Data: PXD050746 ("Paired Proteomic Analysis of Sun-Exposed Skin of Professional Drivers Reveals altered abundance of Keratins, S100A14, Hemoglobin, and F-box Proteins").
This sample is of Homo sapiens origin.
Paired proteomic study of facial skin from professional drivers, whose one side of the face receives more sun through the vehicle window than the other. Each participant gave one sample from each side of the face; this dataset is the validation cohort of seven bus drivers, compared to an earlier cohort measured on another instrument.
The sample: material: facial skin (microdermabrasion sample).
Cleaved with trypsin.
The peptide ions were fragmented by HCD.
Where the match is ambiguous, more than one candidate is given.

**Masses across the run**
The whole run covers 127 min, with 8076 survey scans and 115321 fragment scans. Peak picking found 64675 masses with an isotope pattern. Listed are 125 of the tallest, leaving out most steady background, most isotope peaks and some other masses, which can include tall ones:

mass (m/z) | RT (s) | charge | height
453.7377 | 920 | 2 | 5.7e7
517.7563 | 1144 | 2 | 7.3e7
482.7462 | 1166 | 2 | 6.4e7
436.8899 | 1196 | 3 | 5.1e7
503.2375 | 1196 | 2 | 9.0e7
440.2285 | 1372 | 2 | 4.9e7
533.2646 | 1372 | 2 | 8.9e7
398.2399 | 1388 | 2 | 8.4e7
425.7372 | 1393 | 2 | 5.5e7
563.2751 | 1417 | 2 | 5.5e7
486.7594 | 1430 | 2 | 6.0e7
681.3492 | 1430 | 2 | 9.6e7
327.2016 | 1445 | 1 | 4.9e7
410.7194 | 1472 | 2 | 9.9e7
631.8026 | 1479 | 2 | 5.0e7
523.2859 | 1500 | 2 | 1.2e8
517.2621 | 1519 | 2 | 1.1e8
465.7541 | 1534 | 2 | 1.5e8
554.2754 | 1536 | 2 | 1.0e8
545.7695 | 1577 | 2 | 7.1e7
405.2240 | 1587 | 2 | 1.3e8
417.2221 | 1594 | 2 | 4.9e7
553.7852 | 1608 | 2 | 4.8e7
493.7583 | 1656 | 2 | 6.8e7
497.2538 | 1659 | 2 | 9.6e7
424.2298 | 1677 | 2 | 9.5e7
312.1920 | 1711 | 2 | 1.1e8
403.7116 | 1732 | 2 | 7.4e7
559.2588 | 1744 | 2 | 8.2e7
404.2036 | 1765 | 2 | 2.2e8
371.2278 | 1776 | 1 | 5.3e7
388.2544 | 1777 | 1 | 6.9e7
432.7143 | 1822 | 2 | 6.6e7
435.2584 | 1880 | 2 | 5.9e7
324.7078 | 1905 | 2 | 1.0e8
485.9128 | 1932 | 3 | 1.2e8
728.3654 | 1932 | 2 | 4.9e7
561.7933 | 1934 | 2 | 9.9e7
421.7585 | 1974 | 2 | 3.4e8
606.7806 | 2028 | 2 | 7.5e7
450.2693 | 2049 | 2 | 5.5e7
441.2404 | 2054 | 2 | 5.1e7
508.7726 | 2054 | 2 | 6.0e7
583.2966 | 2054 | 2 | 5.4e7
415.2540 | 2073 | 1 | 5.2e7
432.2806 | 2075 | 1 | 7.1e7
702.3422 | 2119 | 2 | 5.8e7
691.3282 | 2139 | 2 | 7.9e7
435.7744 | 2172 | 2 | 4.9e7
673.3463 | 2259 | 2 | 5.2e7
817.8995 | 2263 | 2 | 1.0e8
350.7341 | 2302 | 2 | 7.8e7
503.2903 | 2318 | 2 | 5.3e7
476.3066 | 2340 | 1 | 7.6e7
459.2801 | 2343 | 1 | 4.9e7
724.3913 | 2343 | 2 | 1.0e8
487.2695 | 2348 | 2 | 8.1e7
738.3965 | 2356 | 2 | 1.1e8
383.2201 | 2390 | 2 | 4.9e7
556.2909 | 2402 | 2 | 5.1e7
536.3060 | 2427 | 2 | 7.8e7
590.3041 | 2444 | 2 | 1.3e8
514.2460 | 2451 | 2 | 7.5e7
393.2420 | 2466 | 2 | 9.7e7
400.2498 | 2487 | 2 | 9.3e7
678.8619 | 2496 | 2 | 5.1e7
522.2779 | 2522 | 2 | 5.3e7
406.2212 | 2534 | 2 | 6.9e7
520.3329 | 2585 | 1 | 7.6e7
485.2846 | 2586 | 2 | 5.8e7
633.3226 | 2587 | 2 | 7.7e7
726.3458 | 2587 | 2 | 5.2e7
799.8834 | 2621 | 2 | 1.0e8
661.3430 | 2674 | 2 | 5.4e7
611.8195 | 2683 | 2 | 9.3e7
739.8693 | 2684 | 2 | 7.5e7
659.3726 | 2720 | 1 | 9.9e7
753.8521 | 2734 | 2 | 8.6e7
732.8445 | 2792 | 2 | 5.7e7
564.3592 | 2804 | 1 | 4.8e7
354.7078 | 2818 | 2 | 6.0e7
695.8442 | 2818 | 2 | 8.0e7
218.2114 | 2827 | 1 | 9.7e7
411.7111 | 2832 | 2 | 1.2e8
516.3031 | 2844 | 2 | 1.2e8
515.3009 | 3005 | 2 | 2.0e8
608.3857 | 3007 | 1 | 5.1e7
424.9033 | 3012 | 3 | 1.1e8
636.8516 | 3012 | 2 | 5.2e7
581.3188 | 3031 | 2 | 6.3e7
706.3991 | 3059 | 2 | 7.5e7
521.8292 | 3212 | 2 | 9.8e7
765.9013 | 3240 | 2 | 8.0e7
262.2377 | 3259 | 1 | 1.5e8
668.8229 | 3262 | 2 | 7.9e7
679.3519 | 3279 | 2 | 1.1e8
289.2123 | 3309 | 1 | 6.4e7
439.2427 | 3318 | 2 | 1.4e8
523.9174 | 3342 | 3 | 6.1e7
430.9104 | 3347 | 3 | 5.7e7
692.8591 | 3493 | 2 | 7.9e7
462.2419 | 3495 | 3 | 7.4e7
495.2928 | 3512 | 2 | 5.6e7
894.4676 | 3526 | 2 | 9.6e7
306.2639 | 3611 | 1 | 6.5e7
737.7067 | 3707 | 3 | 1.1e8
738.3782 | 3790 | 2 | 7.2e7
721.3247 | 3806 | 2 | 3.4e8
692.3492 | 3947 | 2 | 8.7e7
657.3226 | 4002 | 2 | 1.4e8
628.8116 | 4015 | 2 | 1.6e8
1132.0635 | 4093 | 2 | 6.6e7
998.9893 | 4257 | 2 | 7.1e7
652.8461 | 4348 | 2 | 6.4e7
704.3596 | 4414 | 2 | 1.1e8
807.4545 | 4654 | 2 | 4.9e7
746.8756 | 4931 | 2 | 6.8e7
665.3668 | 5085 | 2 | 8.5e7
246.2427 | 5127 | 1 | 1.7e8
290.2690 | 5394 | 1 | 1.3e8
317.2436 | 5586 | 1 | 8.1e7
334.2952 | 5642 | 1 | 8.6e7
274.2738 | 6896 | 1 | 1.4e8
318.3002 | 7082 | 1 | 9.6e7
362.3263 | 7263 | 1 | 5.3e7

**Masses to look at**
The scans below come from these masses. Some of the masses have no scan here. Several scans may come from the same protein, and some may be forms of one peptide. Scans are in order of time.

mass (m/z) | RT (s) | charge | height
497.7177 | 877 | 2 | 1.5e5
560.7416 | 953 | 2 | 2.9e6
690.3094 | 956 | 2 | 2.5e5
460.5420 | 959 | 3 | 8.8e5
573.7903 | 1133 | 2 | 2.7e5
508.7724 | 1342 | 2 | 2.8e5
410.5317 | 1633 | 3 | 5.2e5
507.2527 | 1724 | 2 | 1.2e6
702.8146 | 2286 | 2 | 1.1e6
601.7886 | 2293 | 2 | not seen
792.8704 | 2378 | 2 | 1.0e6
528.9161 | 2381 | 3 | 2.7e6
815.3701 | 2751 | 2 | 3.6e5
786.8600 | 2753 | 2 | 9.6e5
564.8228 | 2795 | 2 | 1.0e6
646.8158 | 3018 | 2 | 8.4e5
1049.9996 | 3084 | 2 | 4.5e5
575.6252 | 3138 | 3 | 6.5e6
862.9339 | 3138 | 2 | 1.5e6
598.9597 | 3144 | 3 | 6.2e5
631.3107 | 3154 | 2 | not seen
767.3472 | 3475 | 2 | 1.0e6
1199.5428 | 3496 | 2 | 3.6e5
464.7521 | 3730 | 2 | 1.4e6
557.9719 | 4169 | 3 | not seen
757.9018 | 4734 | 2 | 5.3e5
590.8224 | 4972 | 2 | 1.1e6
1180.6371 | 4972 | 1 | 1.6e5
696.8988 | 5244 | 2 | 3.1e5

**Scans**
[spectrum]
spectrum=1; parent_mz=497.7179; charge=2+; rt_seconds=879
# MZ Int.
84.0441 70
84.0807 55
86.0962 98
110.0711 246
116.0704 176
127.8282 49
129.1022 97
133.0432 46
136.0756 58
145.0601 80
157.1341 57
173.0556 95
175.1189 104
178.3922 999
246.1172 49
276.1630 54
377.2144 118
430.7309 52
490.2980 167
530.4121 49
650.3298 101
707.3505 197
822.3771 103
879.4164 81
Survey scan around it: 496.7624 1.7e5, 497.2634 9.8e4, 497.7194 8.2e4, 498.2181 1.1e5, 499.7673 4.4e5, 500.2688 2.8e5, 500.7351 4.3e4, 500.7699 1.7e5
Rank 1: DGDGC[Carbamidomethyl]ITTR, firm, 99%
Source protein: Calmodulin-like protein 3 (CALML3, P27482)
Assigned peaks:
- y6, 707.35
- y4, 490.30
- y3, 377.21
- y1, 175.12
- y7, 822.38
- y5, 650.33
- immonium L/I, 86.10
- b2, 173.06
- a2, 145.06
- y2, 276.16
- immonium C(cam), 133.04

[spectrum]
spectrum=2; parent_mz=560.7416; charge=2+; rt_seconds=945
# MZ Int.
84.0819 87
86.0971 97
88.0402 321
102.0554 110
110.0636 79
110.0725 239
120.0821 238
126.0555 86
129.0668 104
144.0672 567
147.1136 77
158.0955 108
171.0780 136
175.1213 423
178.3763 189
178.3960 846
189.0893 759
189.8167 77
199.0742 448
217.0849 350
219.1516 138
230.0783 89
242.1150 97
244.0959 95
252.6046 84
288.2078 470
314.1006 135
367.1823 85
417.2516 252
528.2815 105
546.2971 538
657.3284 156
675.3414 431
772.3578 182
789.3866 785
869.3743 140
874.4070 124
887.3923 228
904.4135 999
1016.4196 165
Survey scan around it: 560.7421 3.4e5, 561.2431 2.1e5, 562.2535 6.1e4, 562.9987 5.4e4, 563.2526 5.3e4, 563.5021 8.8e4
Rank 1: DTDNEEEIR, firm, 99%
Source protein: Calmodulin-like protein 3 (CALML3, P27482)
Assigned peaks:
- y7, 904.41
- y6, 789.39
- a2, 189.09
- y4, 546.30
- y2, 288.21
- b2-H2O, 199.07
- y5, 675.34
- y1, 175.12
- b2, 217.08
- a1, 88.04
- y3, 417.25
- y7-NH3, 887.39
- y6-NH3, 772.36
- y5-H2O, 657.33
- b3-H2O, 314.10
- immonium E, 102.06
- y1-NH3, 158.10
- y4-H2O, 528.28
- immonium L/I, 86.10
- internal NE, 244.10
- internal DN, 230.08

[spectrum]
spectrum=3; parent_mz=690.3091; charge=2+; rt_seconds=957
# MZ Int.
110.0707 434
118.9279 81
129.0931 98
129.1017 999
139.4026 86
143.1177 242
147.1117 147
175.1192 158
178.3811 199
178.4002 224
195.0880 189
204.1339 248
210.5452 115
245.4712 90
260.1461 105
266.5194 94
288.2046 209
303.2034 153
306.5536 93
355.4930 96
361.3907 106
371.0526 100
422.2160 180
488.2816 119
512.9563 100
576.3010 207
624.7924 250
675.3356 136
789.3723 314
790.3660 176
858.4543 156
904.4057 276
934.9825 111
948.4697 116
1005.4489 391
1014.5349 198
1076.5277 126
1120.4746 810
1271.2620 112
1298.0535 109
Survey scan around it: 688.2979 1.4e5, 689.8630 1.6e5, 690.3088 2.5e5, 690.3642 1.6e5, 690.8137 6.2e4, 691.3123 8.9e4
Against scan 2, this peptide measures about 259.13 Da heavier. Recurring here: that scan's y1, y2, y5, y6 and y7.
Rank 1: MKDTDNEEEIR, firm, 99%
Source protein: Calmodulin-like protein 3 (CALML3, P27482)
Assigned peaks:
- y9, 1120.47
- y8, 1005.45
- y6, 789.37
- y7, 904.41
- y10(2+), 624.79
- y2, 288.20
- y1, 175.12
- y5, 675.34
- b2, 260.15

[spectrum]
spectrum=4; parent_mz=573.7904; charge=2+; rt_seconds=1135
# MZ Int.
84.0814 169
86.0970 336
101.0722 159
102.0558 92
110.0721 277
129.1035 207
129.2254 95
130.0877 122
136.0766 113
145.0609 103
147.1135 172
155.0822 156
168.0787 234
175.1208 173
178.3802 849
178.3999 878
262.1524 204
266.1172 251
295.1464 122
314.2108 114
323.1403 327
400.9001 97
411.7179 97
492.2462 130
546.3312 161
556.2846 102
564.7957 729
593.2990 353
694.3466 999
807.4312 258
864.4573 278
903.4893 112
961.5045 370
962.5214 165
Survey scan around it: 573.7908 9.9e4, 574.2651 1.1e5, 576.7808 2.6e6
Rank 1: QGPGLTTTESR, firm, 99%
Source protein: Lysosomal alpha-glucosidase (GAA, P10253)
Assigned peaks:
- y6, 694.35
- p-H2O(2+), 564.80
- y9, 961.50
- y5, 593.30
- immonium L/I, 86.10
- b4-NH3, 323.14
- y8, 864.46
- y7, 807.43
- b3-NH3, 266.12
- b2-H2O, 168.08
- y2, 262.15
- y1, 175.12
- a1, 101.07
- internal GP, 155.08
- y4, 492.25
- immonium E, 102.06

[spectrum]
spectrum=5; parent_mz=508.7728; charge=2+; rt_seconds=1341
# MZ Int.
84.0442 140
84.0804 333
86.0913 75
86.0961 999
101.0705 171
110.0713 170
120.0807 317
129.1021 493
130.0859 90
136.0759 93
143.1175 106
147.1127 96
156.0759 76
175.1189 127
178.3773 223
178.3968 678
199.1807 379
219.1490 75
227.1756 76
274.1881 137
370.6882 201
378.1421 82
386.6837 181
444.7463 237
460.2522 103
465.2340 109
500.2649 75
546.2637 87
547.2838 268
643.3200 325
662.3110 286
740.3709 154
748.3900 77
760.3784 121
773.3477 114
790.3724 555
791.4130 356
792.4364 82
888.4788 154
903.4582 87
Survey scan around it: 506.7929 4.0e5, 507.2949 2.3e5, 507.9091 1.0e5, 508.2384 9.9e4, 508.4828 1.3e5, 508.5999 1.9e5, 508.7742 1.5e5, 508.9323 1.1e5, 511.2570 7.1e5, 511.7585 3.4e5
Rank 1: LLQDSGEVR, firm, 99%
Source protein: Eukaryotic translation initiation factor 5A-1 (EIF5A, P63241)
Assigned peaks:
- immonium L/I, 86.10
- y7, 790.37
- a2, 199.18
- y6, 662.31
- y5, 547.28
- y7-H2O(2+), 386.68
- immonium Q, 101.07
- immonium E-H2O, 84.04
- y2, 274.19
- y1, 175.12
- y7-NH3, 773.35
- y4, 460.25
- y8, 903.46
- b2, 227.18
- p-NH3(2+), 500.26

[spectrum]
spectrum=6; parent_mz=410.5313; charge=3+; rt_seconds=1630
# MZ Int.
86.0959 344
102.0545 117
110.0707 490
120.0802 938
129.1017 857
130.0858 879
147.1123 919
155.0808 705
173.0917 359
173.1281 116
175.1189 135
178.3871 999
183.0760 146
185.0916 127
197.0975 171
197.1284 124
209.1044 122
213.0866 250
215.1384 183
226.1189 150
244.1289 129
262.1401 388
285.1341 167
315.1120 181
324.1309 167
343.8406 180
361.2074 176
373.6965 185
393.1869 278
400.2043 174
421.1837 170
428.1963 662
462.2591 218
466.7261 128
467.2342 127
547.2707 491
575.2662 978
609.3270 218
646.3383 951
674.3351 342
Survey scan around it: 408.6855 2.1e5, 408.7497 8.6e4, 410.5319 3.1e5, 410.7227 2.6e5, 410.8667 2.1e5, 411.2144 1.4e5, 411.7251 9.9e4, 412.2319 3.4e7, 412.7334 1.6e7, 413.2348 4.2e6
Rank 1: EAPDAHFTVDK, firm, 99%
Source protein: C-type lectin domain family 4 member K (CD207, Q9UJ71)
Assigned peaks:
- immonium F, 120.08
- y1, 147.11
- y1-NH3, 130.09
- y1-H2O, 129.10
- immonium H, 110.07
- y2, 262.14
- a2, 173.09
- y4, 462.26
- y5, 609.33
- y6(2+), 373.70
- y9(3+), 343.84
- y3, 361.21
- y7-H2O(2+), 400.20
- internal PDAH, 421.18
- internal DAH, 324.13
- b2-H2O, 183.08
- y2-H2O, 244.13
- y8(2+), 466.73
- a1, 102.05

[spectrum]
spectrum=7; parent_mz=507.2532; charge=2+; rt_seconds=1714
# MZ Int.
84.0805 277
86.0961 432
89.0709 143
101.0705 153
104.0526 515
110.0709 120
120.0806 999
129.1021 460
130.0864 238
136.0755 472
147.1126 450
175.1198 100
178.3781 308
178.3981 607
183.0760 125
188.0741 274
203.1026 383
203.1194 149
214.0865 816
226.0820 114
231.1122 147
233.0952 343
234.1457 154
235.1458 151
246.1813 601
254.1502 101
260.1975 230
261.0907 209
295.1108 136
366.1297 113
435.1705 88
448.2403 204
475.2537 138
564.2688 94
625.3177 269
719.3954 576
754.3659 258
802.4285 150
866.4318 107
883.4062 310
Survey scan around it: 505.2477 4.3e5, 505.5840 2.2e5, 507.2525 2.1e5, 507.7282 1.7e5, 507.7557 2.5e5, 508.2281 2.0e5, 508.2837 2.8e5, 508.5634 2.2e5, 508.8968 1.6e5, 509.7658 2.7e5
Rank 1: FM[Oxidation]GTISDVK, firm, 99%
Source protein: C-type lectin domain family 4 member K (CD207, Q9UJ71)
Assigned peaks:
- immonium F, 120.08
- y2, 246.18
- y7, 719.40
- immonium M, 104.05
- y1-H2O, 129.10
- y1, 147.11
- immonium L/I, 86.10
- immonium K-NH3, 84.08
- y1-NH3, 130.09
- y4, 448.24
- y8-CH4SO, 802.43
- b2-CH4SO, 231.11
- p-CH4SO(2+), 475.25
- b2, 295.11
- y8, 866.43
- b4-H2O, 435.17

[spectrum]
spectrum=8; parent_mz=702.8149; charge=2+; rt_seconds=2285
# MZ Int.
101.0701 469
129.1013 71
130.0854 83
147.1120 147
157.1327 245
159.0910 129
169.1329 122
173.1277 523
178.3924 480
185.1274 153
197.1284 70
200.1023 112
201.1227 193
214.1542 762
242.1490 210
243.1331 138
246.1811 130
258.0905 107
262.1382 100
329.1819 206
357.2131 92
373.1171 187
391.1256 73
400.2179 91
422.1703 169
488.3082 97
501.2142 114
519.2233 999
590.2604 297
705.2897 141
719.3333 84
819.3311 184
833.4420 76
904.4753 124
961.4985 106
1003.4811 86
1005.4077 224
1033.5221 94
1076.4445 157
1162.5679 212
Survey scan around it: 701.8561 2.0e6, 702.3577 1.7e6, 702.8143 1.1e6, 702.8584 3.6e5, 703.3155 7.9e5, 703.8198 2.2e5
Rank 1: SLQAWNDAPC[Carbamidomethyl]DK, firm, 99%
Source protein: C-type lectin domain family 4 member K (CD207, Q9UJ71)
Assigned peaks:
- y4, 519.22
- internal LQ-CO, 214.15
- a2, 173.13
- immonium Q, 101.07
- y5, 590.26
- y8, 1005.41
- internal LQ, 242.15
- b3, 329.18
- b2, 201.12
- internal PC[Carbamidomethyl]D, 373.12
- y7, 819.33
- y3, 422.17
- y9, 1076.44
- y1, 147.11
- y6, 705.29
- immonium W, 159.09
- y4-H2O, 501.21
- internal QA, 200.10
- internal PC[Carbamidomethyl], 258.09
- y2, 262.14
- b4, 400.22
- y1-NH3, 130.09
- y1-H2O, 129.10

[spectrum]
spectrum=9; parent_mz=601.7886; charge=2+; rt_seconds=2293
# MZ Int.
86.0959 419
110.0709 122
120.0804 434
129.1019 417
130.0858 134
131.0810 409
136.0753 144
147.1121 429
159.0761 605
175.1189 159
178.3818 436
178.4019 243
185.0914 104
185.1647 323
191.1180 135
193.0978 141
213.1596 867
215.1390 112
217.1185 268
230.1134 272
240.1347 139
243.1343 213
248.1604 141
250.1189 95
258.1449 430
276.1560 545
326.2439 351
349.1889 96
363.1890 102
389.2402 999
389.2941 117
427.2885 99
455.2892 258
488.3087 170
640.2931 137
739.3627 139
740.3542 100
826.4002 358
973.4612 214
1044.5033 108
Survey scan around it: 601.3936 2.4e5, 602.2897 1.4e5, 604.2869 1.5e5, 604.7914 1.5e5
Rank 1: SAAFSVNYDTK, firm, 99%
Source protein: Lysosome-associated membrane glycoprotein 1 (LAMP1, P11279)
Assigned peaks:
- b2, 159.08
- immonium F, 120.08
- y1, 147.11
- y1-H2O, 129.10
- a2, 131.08
- y7, 826.40
- b3, 230.11
- y8, 973.46
- immonium Y, 136.08
- y2, 248.16
- y6, 739.36
- y5, 640.29
- y1-NH3, 130.09
- y9, 1044.50
- y3, 363.19

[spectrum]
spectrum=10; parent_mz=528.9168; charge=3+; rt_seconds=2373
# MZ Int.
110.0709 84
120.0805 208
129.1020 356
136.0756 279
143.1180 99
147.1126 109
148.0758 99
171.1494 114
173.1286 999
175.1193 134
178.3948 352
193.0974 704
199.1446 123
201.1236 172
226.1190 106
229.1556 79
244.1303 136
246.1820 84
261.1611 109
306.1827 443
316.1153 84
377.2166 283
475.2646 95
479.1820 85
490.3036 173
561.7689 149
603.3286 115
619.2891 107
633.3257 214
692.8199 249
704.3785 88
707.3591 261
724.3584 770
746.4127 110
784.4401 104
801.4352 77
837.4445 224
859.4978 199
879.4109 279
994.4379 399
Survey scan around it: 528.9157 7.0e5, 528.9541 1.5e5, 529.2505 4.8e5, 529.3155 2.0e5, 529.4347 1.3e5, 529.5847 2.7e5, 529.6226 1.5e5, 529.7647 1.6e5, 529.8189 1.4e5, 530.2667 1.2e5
Compared with scan 1, this peptide measures about 590.31 Da heavier. The peaks in common include that scan's y1, y3, y4 and y6.
Rank 1: SLFDKDGDGC[Carbamidomethyl]ITTR, firm, 99%
Source protein: Calmodulin-like protein 3 (CALML3, P27482)
Assigned peaks:
- a2, 173.13
- y9, 994.44
- y3, 377.22
- y8, 879.41
- y6, 707.36
- y12(2+), 692.82
- immonium F, 120.08
- y4, 490.30
- b2, 201.12
- y10(2+), 561.77
- y1, 175.12
- y11(2+), 619.29

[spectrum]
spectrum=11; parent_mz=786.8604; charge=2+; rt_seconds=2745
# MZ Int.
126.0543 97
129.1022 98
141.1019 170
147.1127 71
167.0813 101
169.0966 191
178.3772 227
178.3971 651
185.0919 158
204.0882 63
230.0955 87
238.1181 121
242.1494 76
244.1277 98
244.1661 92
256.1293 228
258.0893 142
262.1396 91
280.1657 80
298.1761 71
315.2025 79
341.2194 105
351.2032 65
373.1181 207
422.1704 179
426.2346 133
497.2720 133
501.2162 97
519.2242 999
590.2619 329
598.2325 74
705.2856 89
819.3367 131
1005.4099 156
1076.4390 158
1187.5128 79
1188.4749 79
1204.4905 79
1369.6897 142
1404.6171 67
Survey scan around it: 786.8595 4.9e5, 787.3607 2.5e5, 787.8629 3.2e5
Against scan 8, the neutral mass is about 168.09 Da heavier. Shared peaks include that scan's y2, y3, y4, y5, y6, y7, y8 and y9. Moved by the same mass: that scan's b3 to 497.27 (b5 here).
Rank 1: APSLQAWNDAPC[Carbamidomethyl]DK, firm, 99%
Source protein: C-type lectin domain family 4 member K (CD207, Q9UJ71)
Assigned peaks:
- y4, 519.22
- y5, 590.26
- b3, 256.13
- internal PC[Carbamidomethyl]D, 373.12
- b2, 169.10
- y3, 422.17
- a2, 141.10
- internal PS, 185.09
- y9, 1076.44
- y8, 1005.41
- internal PC[Carbamidomethyl], 258.09
- b5, 497.27
- internal PSLQ, 426.23
- y7, 819.34
- b3-H2O, 238.12
- internal PS-H2O, 167.08
- y2-H2O, 244.13
- y1-H2O, 129.10
- y4-H2O, 501.22
- y2, 262.14
- y6, 705.29
- internal PC[Carbamidomethyl]-CO, 230.10
- internal PSL-H2O, 280.17
- y10, 1204.49
- internal LQ, 242.15
- y1, 147.11
- internal PSL, 298.18
- y12, 1404.62
- b4-H2O, 351.20

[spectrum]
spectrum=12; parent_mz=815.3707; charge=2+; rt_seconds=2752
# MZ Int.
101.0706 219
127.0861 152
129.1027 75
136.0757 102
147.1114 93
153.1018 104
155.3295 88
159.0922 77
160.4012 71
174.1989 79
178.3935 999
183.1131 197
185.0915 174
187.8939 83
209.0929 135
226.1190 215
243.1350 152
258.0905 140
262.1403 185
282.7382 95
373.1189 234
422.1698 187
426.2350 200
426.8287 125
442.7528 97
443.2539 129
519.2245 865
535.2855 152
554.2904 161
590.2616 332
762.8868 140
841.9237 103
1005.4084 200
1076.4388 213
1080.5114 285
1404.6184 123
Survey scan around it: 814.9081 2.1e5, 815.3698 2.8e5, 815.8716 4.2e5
Against scan 11, the neutral mass is about 57.02 Da heavier. Recurring here: scan 11's y1, y2, y3, y4, y5, y8, y9 and y12. Moved by the same mass: that scan's b2 to 226.12, b5 to 554.29.
Rank 1: [Carbamidomethyl]-APSLQAWNDAPC[Carbamidomethyl]DK, tentative, 60% / something else, tentative, 40%
Source protein: C-type lectin domain family 4 member K (CD207, Q9UJ71), if the peptide is right
Assigned peaks:
- y4, 519.22
- y5, 590.26
- internal PC[Carbamidomethyl]D, 373.12
- a1, 101.07
- b2, 226.12
- y9, 1076.44
- b4, 426.24
- y8, 1005.41
- y3, 422.17
- y2, 262.14
- internal PS, 185.09
- b5, 554.29
- internal PC[Carbamidomethyl], 258.09
- y12, 1404.62
- y1, 147.11
- immonium W, 159.09
- y1-H2O, 129.10

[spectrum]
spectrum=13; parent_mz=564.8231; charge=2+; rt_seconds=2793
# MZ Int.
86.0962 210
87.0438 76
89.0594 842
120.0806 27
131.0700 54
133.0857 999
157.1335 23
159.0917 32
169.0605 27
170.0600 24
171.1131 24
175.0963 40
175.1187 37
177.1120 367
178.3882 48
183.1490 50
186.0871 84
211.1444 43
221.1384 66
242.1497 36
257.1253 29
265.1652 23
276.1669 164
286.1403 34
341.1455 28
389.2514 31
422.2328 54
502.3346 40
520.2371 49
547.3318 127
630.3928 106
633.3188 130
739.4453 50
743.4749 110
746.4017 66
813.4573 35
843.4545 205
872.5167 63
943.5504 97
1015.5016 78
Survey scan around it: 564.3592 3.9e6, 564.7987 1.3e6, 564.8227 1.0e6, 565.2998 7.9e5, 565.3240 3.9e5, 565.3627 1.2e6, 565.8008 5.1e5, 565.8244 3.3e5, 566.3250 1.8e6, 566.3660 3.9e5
Rank 1: ANAQ[Deamidated]IQILTR, firm, 99%
Source protein: C-type lectin domain family 4 member K (CD207, Q9UJ71)
Assigned peaks:
- immonium L/I, 86.10
- y2, 276.17
- y6, 743.47
- y5, 630.39
- y8, 943.55
- b2, 186.09
- y7, 872.52
- y4, 502.33
- y1, 175.12
- y3, 389.25
- b3, 257.13
- b2-NH3, 169.06

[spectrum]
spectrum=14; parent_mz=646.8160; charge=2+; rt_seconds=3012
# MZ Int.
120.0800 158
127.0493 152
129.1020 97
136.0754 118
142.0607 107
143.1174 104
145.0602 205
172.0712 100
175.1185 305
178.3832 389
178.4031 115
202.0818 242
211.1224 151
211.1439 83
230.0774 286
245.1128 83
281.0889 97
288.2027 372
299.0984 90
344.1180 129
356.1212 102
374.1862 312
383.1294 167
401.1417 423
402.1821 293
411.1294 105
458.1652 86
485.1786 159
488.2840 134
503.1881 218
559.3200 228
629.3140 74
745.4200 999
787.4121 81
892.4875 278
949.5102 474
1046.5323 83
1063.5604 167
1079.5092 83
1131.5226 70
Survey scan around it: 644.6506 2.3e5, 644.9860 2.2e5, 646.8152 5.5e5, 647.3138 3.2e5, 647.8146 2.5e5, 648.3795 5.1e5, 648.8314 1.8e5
Rank 1: [Carbamidomethyl]-DGNGFVSAAELR, fair, 70% / something else, speculative, 30%
Source protein: Calmodulin-like protein 3 (CALML3, P27482), if the peptide is right
Assigned peaks:
- y7, 745.42
- y9, 949.51
- b4, 401.14
- y2, 288.20
- y1, 175.12
- b2, 230.08
- y8, 892.49
- a2, 202.08
- y5, 559.32
- a1, 145.06
- b4-H2O, 383.13
- y10, 1063.56
- immonium F, 120.08
- y4, 488.28
- b3, 344.12
- internal GN, 172.07
- y10-NH3, 1046.53

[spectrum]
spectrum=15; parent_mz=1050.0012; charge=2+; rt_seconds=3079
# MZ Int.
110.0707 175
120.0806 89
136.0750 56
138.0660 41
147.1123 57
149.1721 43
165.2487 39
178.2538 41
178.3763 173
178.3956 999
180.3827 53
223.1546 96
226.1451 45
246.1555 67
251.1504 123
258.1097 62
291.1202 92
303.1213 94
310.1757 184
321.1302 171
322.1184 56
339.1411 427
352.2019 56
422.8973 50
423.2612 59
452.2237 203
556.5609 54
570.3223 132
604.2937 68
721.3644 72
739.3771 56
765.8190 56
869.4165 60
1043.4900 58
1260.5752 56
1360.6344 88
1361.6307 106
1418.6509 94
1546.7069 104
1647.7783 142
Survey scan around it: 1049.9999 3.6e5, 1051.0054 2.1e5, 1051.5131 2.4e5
Rank 1: NSHLTSVTSESEQEFLYK, firm, 99%
Source protein: C-type lectin domain family 4 member K (CD207, Q9UJ71)
Assigned peaks:
- b3, 339.14
- b4, 452.22
- y2, 310.18
- immonium H, 110.07
- b3-H2O, 321.13
- y14, 1647.78
- y4, 570.32
- internal HL, 251.15
- y11+i, 1361.63
- y13, 1546.71
- internal HL-CO, 223.15
- immonium F, 120.08
- y11, 1360.63
- b7-H2O, 721.36
- internal EQ, 258.11
- y3, 423.26
- y8, 1043.49
- y1, 147.11
- immonium Y, 136.08
- b7, 739.38
- b3-NH3, 322.12

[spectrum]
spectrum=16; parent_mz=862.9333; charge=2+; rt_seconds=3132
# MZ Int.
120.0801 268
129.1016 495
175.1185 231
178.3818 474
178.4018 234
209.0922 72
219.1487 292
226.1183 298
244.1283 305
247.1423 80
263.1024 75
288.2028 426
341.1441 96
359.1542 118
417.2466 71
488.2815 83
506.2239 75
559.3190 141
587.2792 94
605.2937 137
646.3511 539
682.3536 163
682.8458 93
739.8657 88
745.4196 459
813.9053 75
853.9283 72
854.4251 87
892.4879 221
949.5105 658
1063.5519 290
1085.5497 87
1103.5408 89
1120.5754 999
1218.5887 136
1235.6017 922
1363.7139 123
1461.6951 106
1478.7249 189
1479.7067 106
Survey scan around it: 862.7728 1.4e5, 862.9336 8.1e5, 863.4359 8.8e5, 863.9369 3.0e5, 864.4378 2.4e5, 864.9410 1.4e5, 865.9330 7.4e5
Rank 1: VFDKDGNGFVSAAELR, firm, 99%
Source protein: Calmodulin-like protein 3 (CALML3, P27482)
Assigned peaks:
- y11, 1120.58
- y12, 1235.60
- y9, 949.51
- y6, 646.35
- y7, 745.42
- y2, 288.20
- internal DK, 244.13
- a2, 219.15
- y10, 1063.55
- immonium F, 120.08
- y1, 175.12
- y8, 892.49
- y14, 1478.72
- y13(2+), 682.35
- y5, 559.32
- b5, 605.29
- internal DKD, 359.15
- y14-NH3, 1461.70
- b5-H2O, 587.28
- y11-NH3, 1103.54
- y14(2+), 739.87
- p-NH3(2+), 854.43
- y4, 488.28
- b2, 247.14
- internal FDKD, 506.22
- internal FD, 263.10
- p-H2O(2+), 853.93
- y3, 417.25

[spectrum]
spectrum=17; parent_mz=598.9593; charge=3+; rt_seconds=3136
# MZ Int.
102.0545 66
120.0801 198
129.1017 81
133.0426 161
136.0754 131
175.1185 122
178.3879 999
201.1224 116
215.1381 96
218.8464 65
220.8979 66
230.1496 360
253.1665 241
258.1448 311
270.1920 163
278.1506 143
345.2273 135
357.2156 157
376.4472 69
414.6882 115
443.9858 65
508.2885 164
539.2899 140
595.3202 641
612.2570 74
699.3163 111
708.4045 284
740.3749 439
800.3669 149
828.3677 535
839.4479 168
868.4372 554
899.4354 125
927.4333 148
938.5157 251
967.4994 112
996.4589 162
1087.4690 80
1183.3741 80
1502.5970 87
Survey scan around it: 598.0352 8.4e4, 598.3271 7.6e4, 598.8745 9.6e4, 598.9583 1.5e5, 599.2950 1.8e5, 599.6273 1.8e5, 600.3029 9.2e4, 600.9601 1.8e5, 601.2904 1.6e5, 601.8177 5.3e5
Rank 1: LRPGDC[Carbamidomethyl]EVC[Carbamidomethyl]ISYLGR, firm, 99%
Source protein: Mesencephalic astrocyte-derived neurotrophic factor (MANF, P55145)
Assigned peaks:
- y5, 595.32
- y7, 868.44
- b7, 828.37
- y6, 708.40
- b2-NH3, 253.17
- y4, 508.29
- b2, 270.19
- immonium C(cam), 133.04
- a7, 800.37
- b8, 927.43
- b5, 539.29
- y3, 345.23
- immonium Y, 136.08
- a8, 899.44
- y1, 175.12
- internal IS, 201.12
- b7(2+), 414.69
- y8, 967.50
- b6, 699.32
- b9, 1087.47
- immonium E, 102.05

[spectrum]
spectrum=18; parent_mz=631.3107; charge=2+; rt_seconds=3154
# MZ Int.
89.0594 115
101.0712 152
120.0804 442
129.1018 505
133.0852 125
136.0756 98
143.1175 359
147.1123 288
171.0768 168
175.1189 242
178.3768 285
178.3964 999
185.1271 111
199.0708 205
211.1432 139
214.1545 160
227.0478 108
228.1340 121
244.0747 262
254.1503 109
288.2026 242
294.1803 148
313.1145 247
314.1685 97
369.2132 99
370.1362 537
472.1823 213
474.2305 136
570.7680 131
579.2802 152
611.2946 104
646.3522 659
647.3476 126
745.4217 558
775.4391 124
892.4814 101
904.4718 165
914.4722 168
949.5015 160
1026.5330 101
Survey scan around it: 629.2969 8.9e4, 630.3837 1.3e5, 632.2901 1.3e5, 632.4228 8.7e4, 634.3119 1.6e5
Relative to scan 16, the neutral mass is about 463.25 Da lighter. Recurring here: that scan's y1, y2, y6, y7, y8 and y9.
Rank 1: [Delta:H(2)C(2)]-DGNGFVSAAELR, good, 85% / something else, speculative, 15%
Source protein: Calmodulin-like protein 3 (CALML3, P27482)
Assigned peaks:
- y6, 646.35
- y7, 745.42
- b4, 370.14
- immonium F, 120.08
- b3, 313.11
- y2, 288.20
- y1, 175.12
- b2, 199.07
- a2, 171.08
- y9, 949.50
- y8, 892.48
- internal AEL, 314.17

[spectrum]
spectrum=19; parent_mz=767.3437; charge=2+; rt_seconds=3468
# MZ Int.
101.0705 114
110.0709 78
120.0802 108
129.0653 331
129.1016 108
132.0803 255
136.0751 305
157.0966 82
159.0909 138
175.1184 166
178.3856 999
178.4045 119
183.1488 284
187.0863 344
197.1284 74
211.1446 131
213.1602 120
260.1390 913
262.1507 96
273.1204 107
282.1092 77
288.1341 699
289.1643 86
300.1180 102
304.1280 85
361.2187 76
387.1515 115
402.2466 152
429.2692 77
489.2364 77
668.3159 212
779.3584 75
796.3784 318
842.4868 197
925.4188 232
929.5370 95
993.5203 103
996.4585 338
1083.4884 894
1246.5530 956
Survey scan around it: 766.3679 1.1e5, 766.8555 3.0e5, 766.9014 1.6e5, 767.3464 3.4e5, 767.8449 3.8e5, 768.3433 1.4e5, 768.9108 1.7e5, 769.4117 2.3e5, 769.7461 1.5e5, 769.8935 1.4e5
Rank 1: TWYSAEQFC[Carbamidomethyl]VSR, firm, 99%
Source protein: C-type lectin domain family 4 member K (CD207, Q9UJ71)
Assigned peaks:
- y10, 1246.55
- a2, 260.14
- y9, 1083.49
- b2, 288.13
- y8, 996.46
- y6, 796.38
- immonium Y, 136.08
- y7, 925.42
- y5, 668.32
- y1, 175.12
- immonium W, 159.09
- immonium Q, 101.07
- immonium F, 120.08
- y2, 262.15
- y3, 361.22

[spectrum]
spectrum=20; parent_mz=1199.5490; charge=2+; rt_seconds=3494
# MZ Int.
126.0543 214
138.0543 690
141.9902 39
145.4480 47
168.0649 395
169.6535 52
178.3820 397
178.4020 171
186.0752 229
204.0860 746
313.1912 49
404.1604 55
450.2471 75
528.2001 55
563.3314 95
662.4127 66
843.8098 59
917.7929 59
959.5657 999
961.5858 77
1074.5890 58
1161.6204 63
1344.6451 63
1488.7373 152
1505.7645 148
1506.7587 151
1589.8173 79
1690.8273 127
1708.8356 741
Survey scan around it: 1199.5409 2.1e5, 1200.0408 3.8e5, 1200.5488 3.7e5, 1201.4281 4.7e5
Rank 1: EN[Glycan:HexNAc2Hex3]TSDPSLVIAFGR, good, 90%
Source protein: Lysosome-associated membrane glycoprotein 1 (LAMP1, P11279)
Assigned peaks:
- y9, 959.57
- HexNAc, 204.09
- Y1, 1708.84
- HexNAc fragment, 138.05
- HexNAc-2H2O, 168.06
- HexNAc-H2O, 186.08
- Y0+i, 1506.76
- Y0, 1505.76
- y5, 563.33
- y4, 450.25
- y11, 1161.62
- y10, 1074.59
- Hex2HexNAc, 528.20

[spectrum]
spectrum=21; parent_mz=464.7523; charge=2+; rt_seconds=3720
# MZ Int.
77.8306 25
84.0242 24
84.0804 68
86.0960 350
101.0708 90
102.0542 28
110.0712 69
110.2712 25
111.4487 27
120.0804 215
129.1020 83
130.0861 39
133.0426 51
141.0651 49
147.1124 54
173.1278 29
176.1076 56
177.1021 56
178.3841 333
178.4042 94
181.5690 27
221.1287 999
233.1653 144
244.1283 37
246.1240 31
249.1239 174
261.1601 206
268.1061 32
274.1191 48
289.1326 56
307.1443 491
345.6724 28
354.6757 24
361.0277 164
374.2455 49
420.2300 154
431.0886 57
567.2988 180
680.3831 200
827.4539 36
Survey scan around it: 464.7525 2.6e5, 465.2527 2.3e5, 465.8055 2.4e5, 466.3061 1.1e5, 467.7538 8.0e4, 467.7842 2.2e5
Rank 1: TFLFIC[Carbamidomethyl]K, firm, 99%
Source protein: C-type lectin domain family 4 member K (CD207, Q9UJ71)
Assigned peaks:
- a2, 221.13
- y2, 307.14
- immonium L/I, 86.10
- immonium F, 120.08
- internal FL, 261.16
- y5, 680.38
- y4, 567.30
- b2, 249.12
- y3, 420.23
- internal FL-CO, 233.17
- y1-H2O, 129.10
- immonium K-NH3, 84.08
- y2-H2O, 289.13
- y1, 147.11
- immonium C(cam), 133.04
- internal LFI, 374.25
- y1-NH3, 130.09
- y6, 827.45

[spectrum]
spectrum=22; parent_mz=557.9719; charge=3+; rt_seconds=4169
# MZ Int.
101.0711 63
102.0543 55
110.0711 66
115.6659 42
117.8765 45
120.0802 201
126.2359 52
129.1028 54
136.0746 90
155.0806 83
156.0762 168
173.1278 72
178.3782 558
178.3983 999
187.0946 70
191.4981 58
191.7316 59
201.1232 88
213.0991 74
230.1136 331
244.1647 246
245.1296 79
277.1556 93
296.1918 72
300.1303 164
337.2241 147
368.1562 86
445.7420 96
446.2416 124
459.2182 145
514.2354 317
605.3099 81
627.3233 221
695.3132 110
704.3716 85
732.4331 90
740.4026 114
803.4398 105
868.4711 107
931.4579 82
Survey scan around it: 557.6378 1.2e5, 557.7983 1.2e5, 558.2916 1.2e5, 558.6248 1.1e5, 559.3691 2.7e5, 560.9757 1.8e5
Rank 1: RQNDILQVVSQGWK selected as M+1, good, 90%
Source protein: C-type lectin domain family 4 member K (CD207, Q9UJ71)
Assigned peaks:
- b4, 514.24
- b5, 627.32
- b6, 740.40
- b7, 868.47
- y7, 803.44
- y6, 704.37
- y5, 605.31
- y3-NH3(2+), 187.09
- immonium Q, 101.07
- y1-H2O, 129.10

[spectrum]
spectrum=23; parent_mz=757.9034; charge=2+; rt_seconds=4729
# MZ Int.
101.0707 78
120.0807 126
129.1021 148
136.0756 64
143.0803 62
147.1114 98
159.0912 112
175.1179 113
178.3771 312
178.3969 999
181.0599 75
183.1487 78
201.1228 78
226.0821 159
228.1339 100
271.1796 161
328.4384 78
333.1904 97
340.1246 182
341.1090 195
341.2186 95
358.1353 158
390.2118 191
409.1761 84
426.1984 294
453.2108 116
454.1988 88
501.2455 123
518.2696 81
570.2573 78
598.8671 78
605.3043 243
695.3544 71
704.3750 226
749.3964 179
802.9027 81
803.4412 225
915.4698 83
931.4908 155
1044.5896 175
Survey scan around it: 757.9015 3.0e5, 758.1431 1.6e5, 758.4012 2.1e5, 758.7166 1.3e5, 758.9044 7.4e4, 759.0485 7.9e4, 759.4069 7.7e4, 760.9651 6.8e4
Rank 1: QNDILQVVSQGWK, firm, 99%
Source protein: C-type lectin domain family 4 member K (CD207, Q9UJ71)
Assigned peaks:
- y5, 605.30
- y6, 704.38
- y7, 803.44
- b3-NH3, 341.11
- y3, 390.21
- b3-H2O, 340.12
- p-NH3(2+), 749.40
- y9, 1044.59
- b2-NH3, 226.08
- b3, 358.14
- y8, 931.49
- y1-H2O, 129.10
- y4-NH3, 501.25
- b4-H2O, 453.21
- immonium W, 159.09
- internal QV, 228.13
- y1, 147.11
- y2, 333.19
- internal LQV, 341.22
- b4-NH3, 454.20
- y4, 518.27
- a1, 101.07

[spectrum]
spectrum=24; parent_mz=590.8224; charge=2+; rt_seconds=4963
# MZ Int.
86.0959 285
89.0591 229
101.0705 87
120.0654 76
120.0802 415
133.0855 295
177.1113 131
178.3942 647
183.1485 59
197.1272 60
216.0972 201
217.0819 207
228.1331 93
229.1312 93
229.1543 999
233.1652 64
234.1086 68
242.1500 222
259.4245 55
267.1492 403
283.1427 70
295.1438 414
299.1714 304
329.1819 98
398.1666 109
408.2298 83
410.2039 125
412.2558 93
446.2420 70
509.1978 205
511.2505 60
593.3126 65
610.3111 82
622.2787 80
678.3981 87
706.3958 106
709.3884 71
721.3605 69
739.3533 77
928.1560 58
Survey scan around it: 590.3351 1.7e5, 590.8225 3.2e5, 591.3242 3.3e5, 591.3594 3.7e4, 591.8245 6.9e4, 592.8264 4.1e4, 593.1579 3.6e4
Rank 1: FFLQGIQLNT, firm, 99%
Source protein: Lysosome-associated membrane glycoprotein 1 (LAMP1, P11279)
Assigned peaks:
- immonium F, 120.08
- b2, 295.14
- a2, 267.15
- internal LQG, 299.17
- immonium L/I, 86.10
- y2-NH3, 217.08
- y2-H2O, 216.10
- b6, 706.40
- y3-H2O, 329.18
- internal LQGI, 412.26
- a6, 678.40
- immonium Q, 101.07
- b3, 408.23
- y1, 120.07
- internal FLQG, 446.24
- y2, 234.11
- b5, 593.31

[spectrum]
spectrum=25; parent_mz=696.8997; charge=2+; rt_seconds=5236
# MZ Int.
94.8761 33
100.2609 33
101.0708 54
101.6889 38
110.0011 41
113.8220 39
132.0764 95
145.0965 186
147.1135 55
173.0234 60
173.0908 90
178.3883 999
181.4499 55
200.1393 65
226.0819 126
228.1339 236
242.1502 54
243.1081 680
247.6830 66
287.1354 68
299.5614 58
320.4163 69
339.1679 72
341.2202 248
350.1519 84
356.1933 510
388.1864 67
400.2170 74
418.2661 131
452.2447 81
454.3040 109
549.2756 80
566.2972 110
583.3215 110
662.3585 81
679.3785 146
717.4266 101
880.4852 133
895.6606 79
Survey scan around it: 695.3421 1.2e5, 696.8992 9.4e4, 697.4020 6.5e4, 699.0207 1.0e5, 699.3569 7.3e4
Rank 1: TAGGLIYWIGLTK, firm, 99%
Source protein: C-type lectin domain family 4 member K (CD207, Q9UJ71)
Assigned peaks:
- a2, 145.10
- y7, 880.49
- y4, 418.27
- y6, 717.43
- b2, 173.09
- b5, 400.22
- b4, 287.14
- y1, 147.11

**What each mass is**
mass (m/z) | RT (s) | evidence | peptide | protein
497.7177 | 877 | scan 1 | DGDGC[Carbamidomethyl]ITTR | CALML3
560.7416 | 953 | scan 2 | DTDNEEEIR | CALML3
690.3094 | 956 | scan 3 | MKDTDNEEEIR | CALML3
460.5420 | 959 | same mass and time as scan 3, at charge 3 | MKDTDNEEEIR | CALML3
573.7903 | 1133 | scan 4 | QGPGLTTTESR | GAA
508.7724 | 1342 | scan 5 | LLQDSGEVR | EIF5A
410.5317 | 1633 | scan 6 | EAPDAHFTVDK | CD207
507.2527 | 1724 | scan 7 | FM[Oxidation]GTISDVK | CD207
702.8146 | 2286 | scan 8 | SLQAWNDAPC[Carbamidomethyl]DK | CD207
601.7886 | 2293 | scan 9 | SAAFSVNYDTK | LAMP1
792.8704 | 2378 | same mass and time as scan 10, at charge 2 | SLFDKDGDGC[Carbamidomethyl]ITTR | CALML3
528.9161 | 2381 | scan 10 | SLFDKDGDGC[Carbamidomethyl]ITTR | CALML3
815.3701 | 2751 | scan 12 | [Carbamidomethyl]-APSLQAWNDAPC[Carbamidomethyl]DK (uncertain) | CD207, if the peptide is right
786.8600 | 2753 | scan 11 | APSLQAWNDAPC[Carbamidomethyl]DK | CD207
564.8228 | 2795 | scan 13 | ANAQ[Deamidated]IQILTR | CD207
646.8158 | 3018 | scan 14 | [Carbamidomethyl]-DGNGFVSAAELR (uncertain) | CALML3, if the peptide is right
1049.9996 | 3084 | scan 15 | NSHLTSVTSESEQEFLYK | CD207
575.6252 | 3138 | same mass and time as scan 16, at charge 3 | VFDKDGNGFVSAAELR | CALML3
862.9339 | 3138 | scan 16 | VFDKDGNGFVSAAELR | CALML3
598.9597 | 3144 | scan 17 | LRPGDC[Carbamidomethyl]EVC[Carbamidomethyl]ISYLGR | MANF
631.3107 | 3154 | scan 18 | [Delta:H(2)C(2)]-DGNGFVSAAELR | CALML3
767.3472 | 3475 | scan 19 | TWYSAEQFC[Carbamidomethyl]VSR | CD207
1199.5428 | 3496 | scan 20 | EN[Glycan:HexNAc2Hex3]TSDPSLVIAFGR | LAMP1
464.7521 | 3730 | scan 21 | TFLFIC[Carbamidomethyl]K | CD207
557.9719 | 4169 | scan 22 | RQNDILQVVSQGWK selected as M+1 | CD207
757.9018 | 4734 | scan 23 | QNDILQVVSQGWK | CD207
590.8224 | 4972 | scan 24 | FFLQGIQLNT | LAMP1
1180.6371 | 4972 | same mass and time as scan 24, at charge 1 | FFLQGIQLNT | LAMP1
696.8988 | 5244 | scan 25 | TAGGLIYWIGLTK | CD207

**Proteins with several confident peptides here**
- Scans 1, 2, 3, 10, 16 and 18: 6 peptides of Calmodulin-like protein 3 (CALML3, P27482). These scans cover residues 18-31, 77-87 and 92-107 of its 149 residues. Scan 14 may belong here too.
- Scans 6, 7, 8, 11, 13, 15, 19, 21, 22, 23 and 25: 11 peptides of C-type lectin domain family 4 member K (CD207, Q9UJ71). These scans cover residues 6-16, 67-75, 133-142, 187-200, 215-257 and 300-320 of its 328 residues. Scan 12 may belong here too.
- Scans 9, 20 and 24: 3 peptides of Lysosome-associated membrane glycoprotein 1 (LAMP1, P11279). These scans cover residues 47-57, 83-96 and 299-308 of its 417 residues.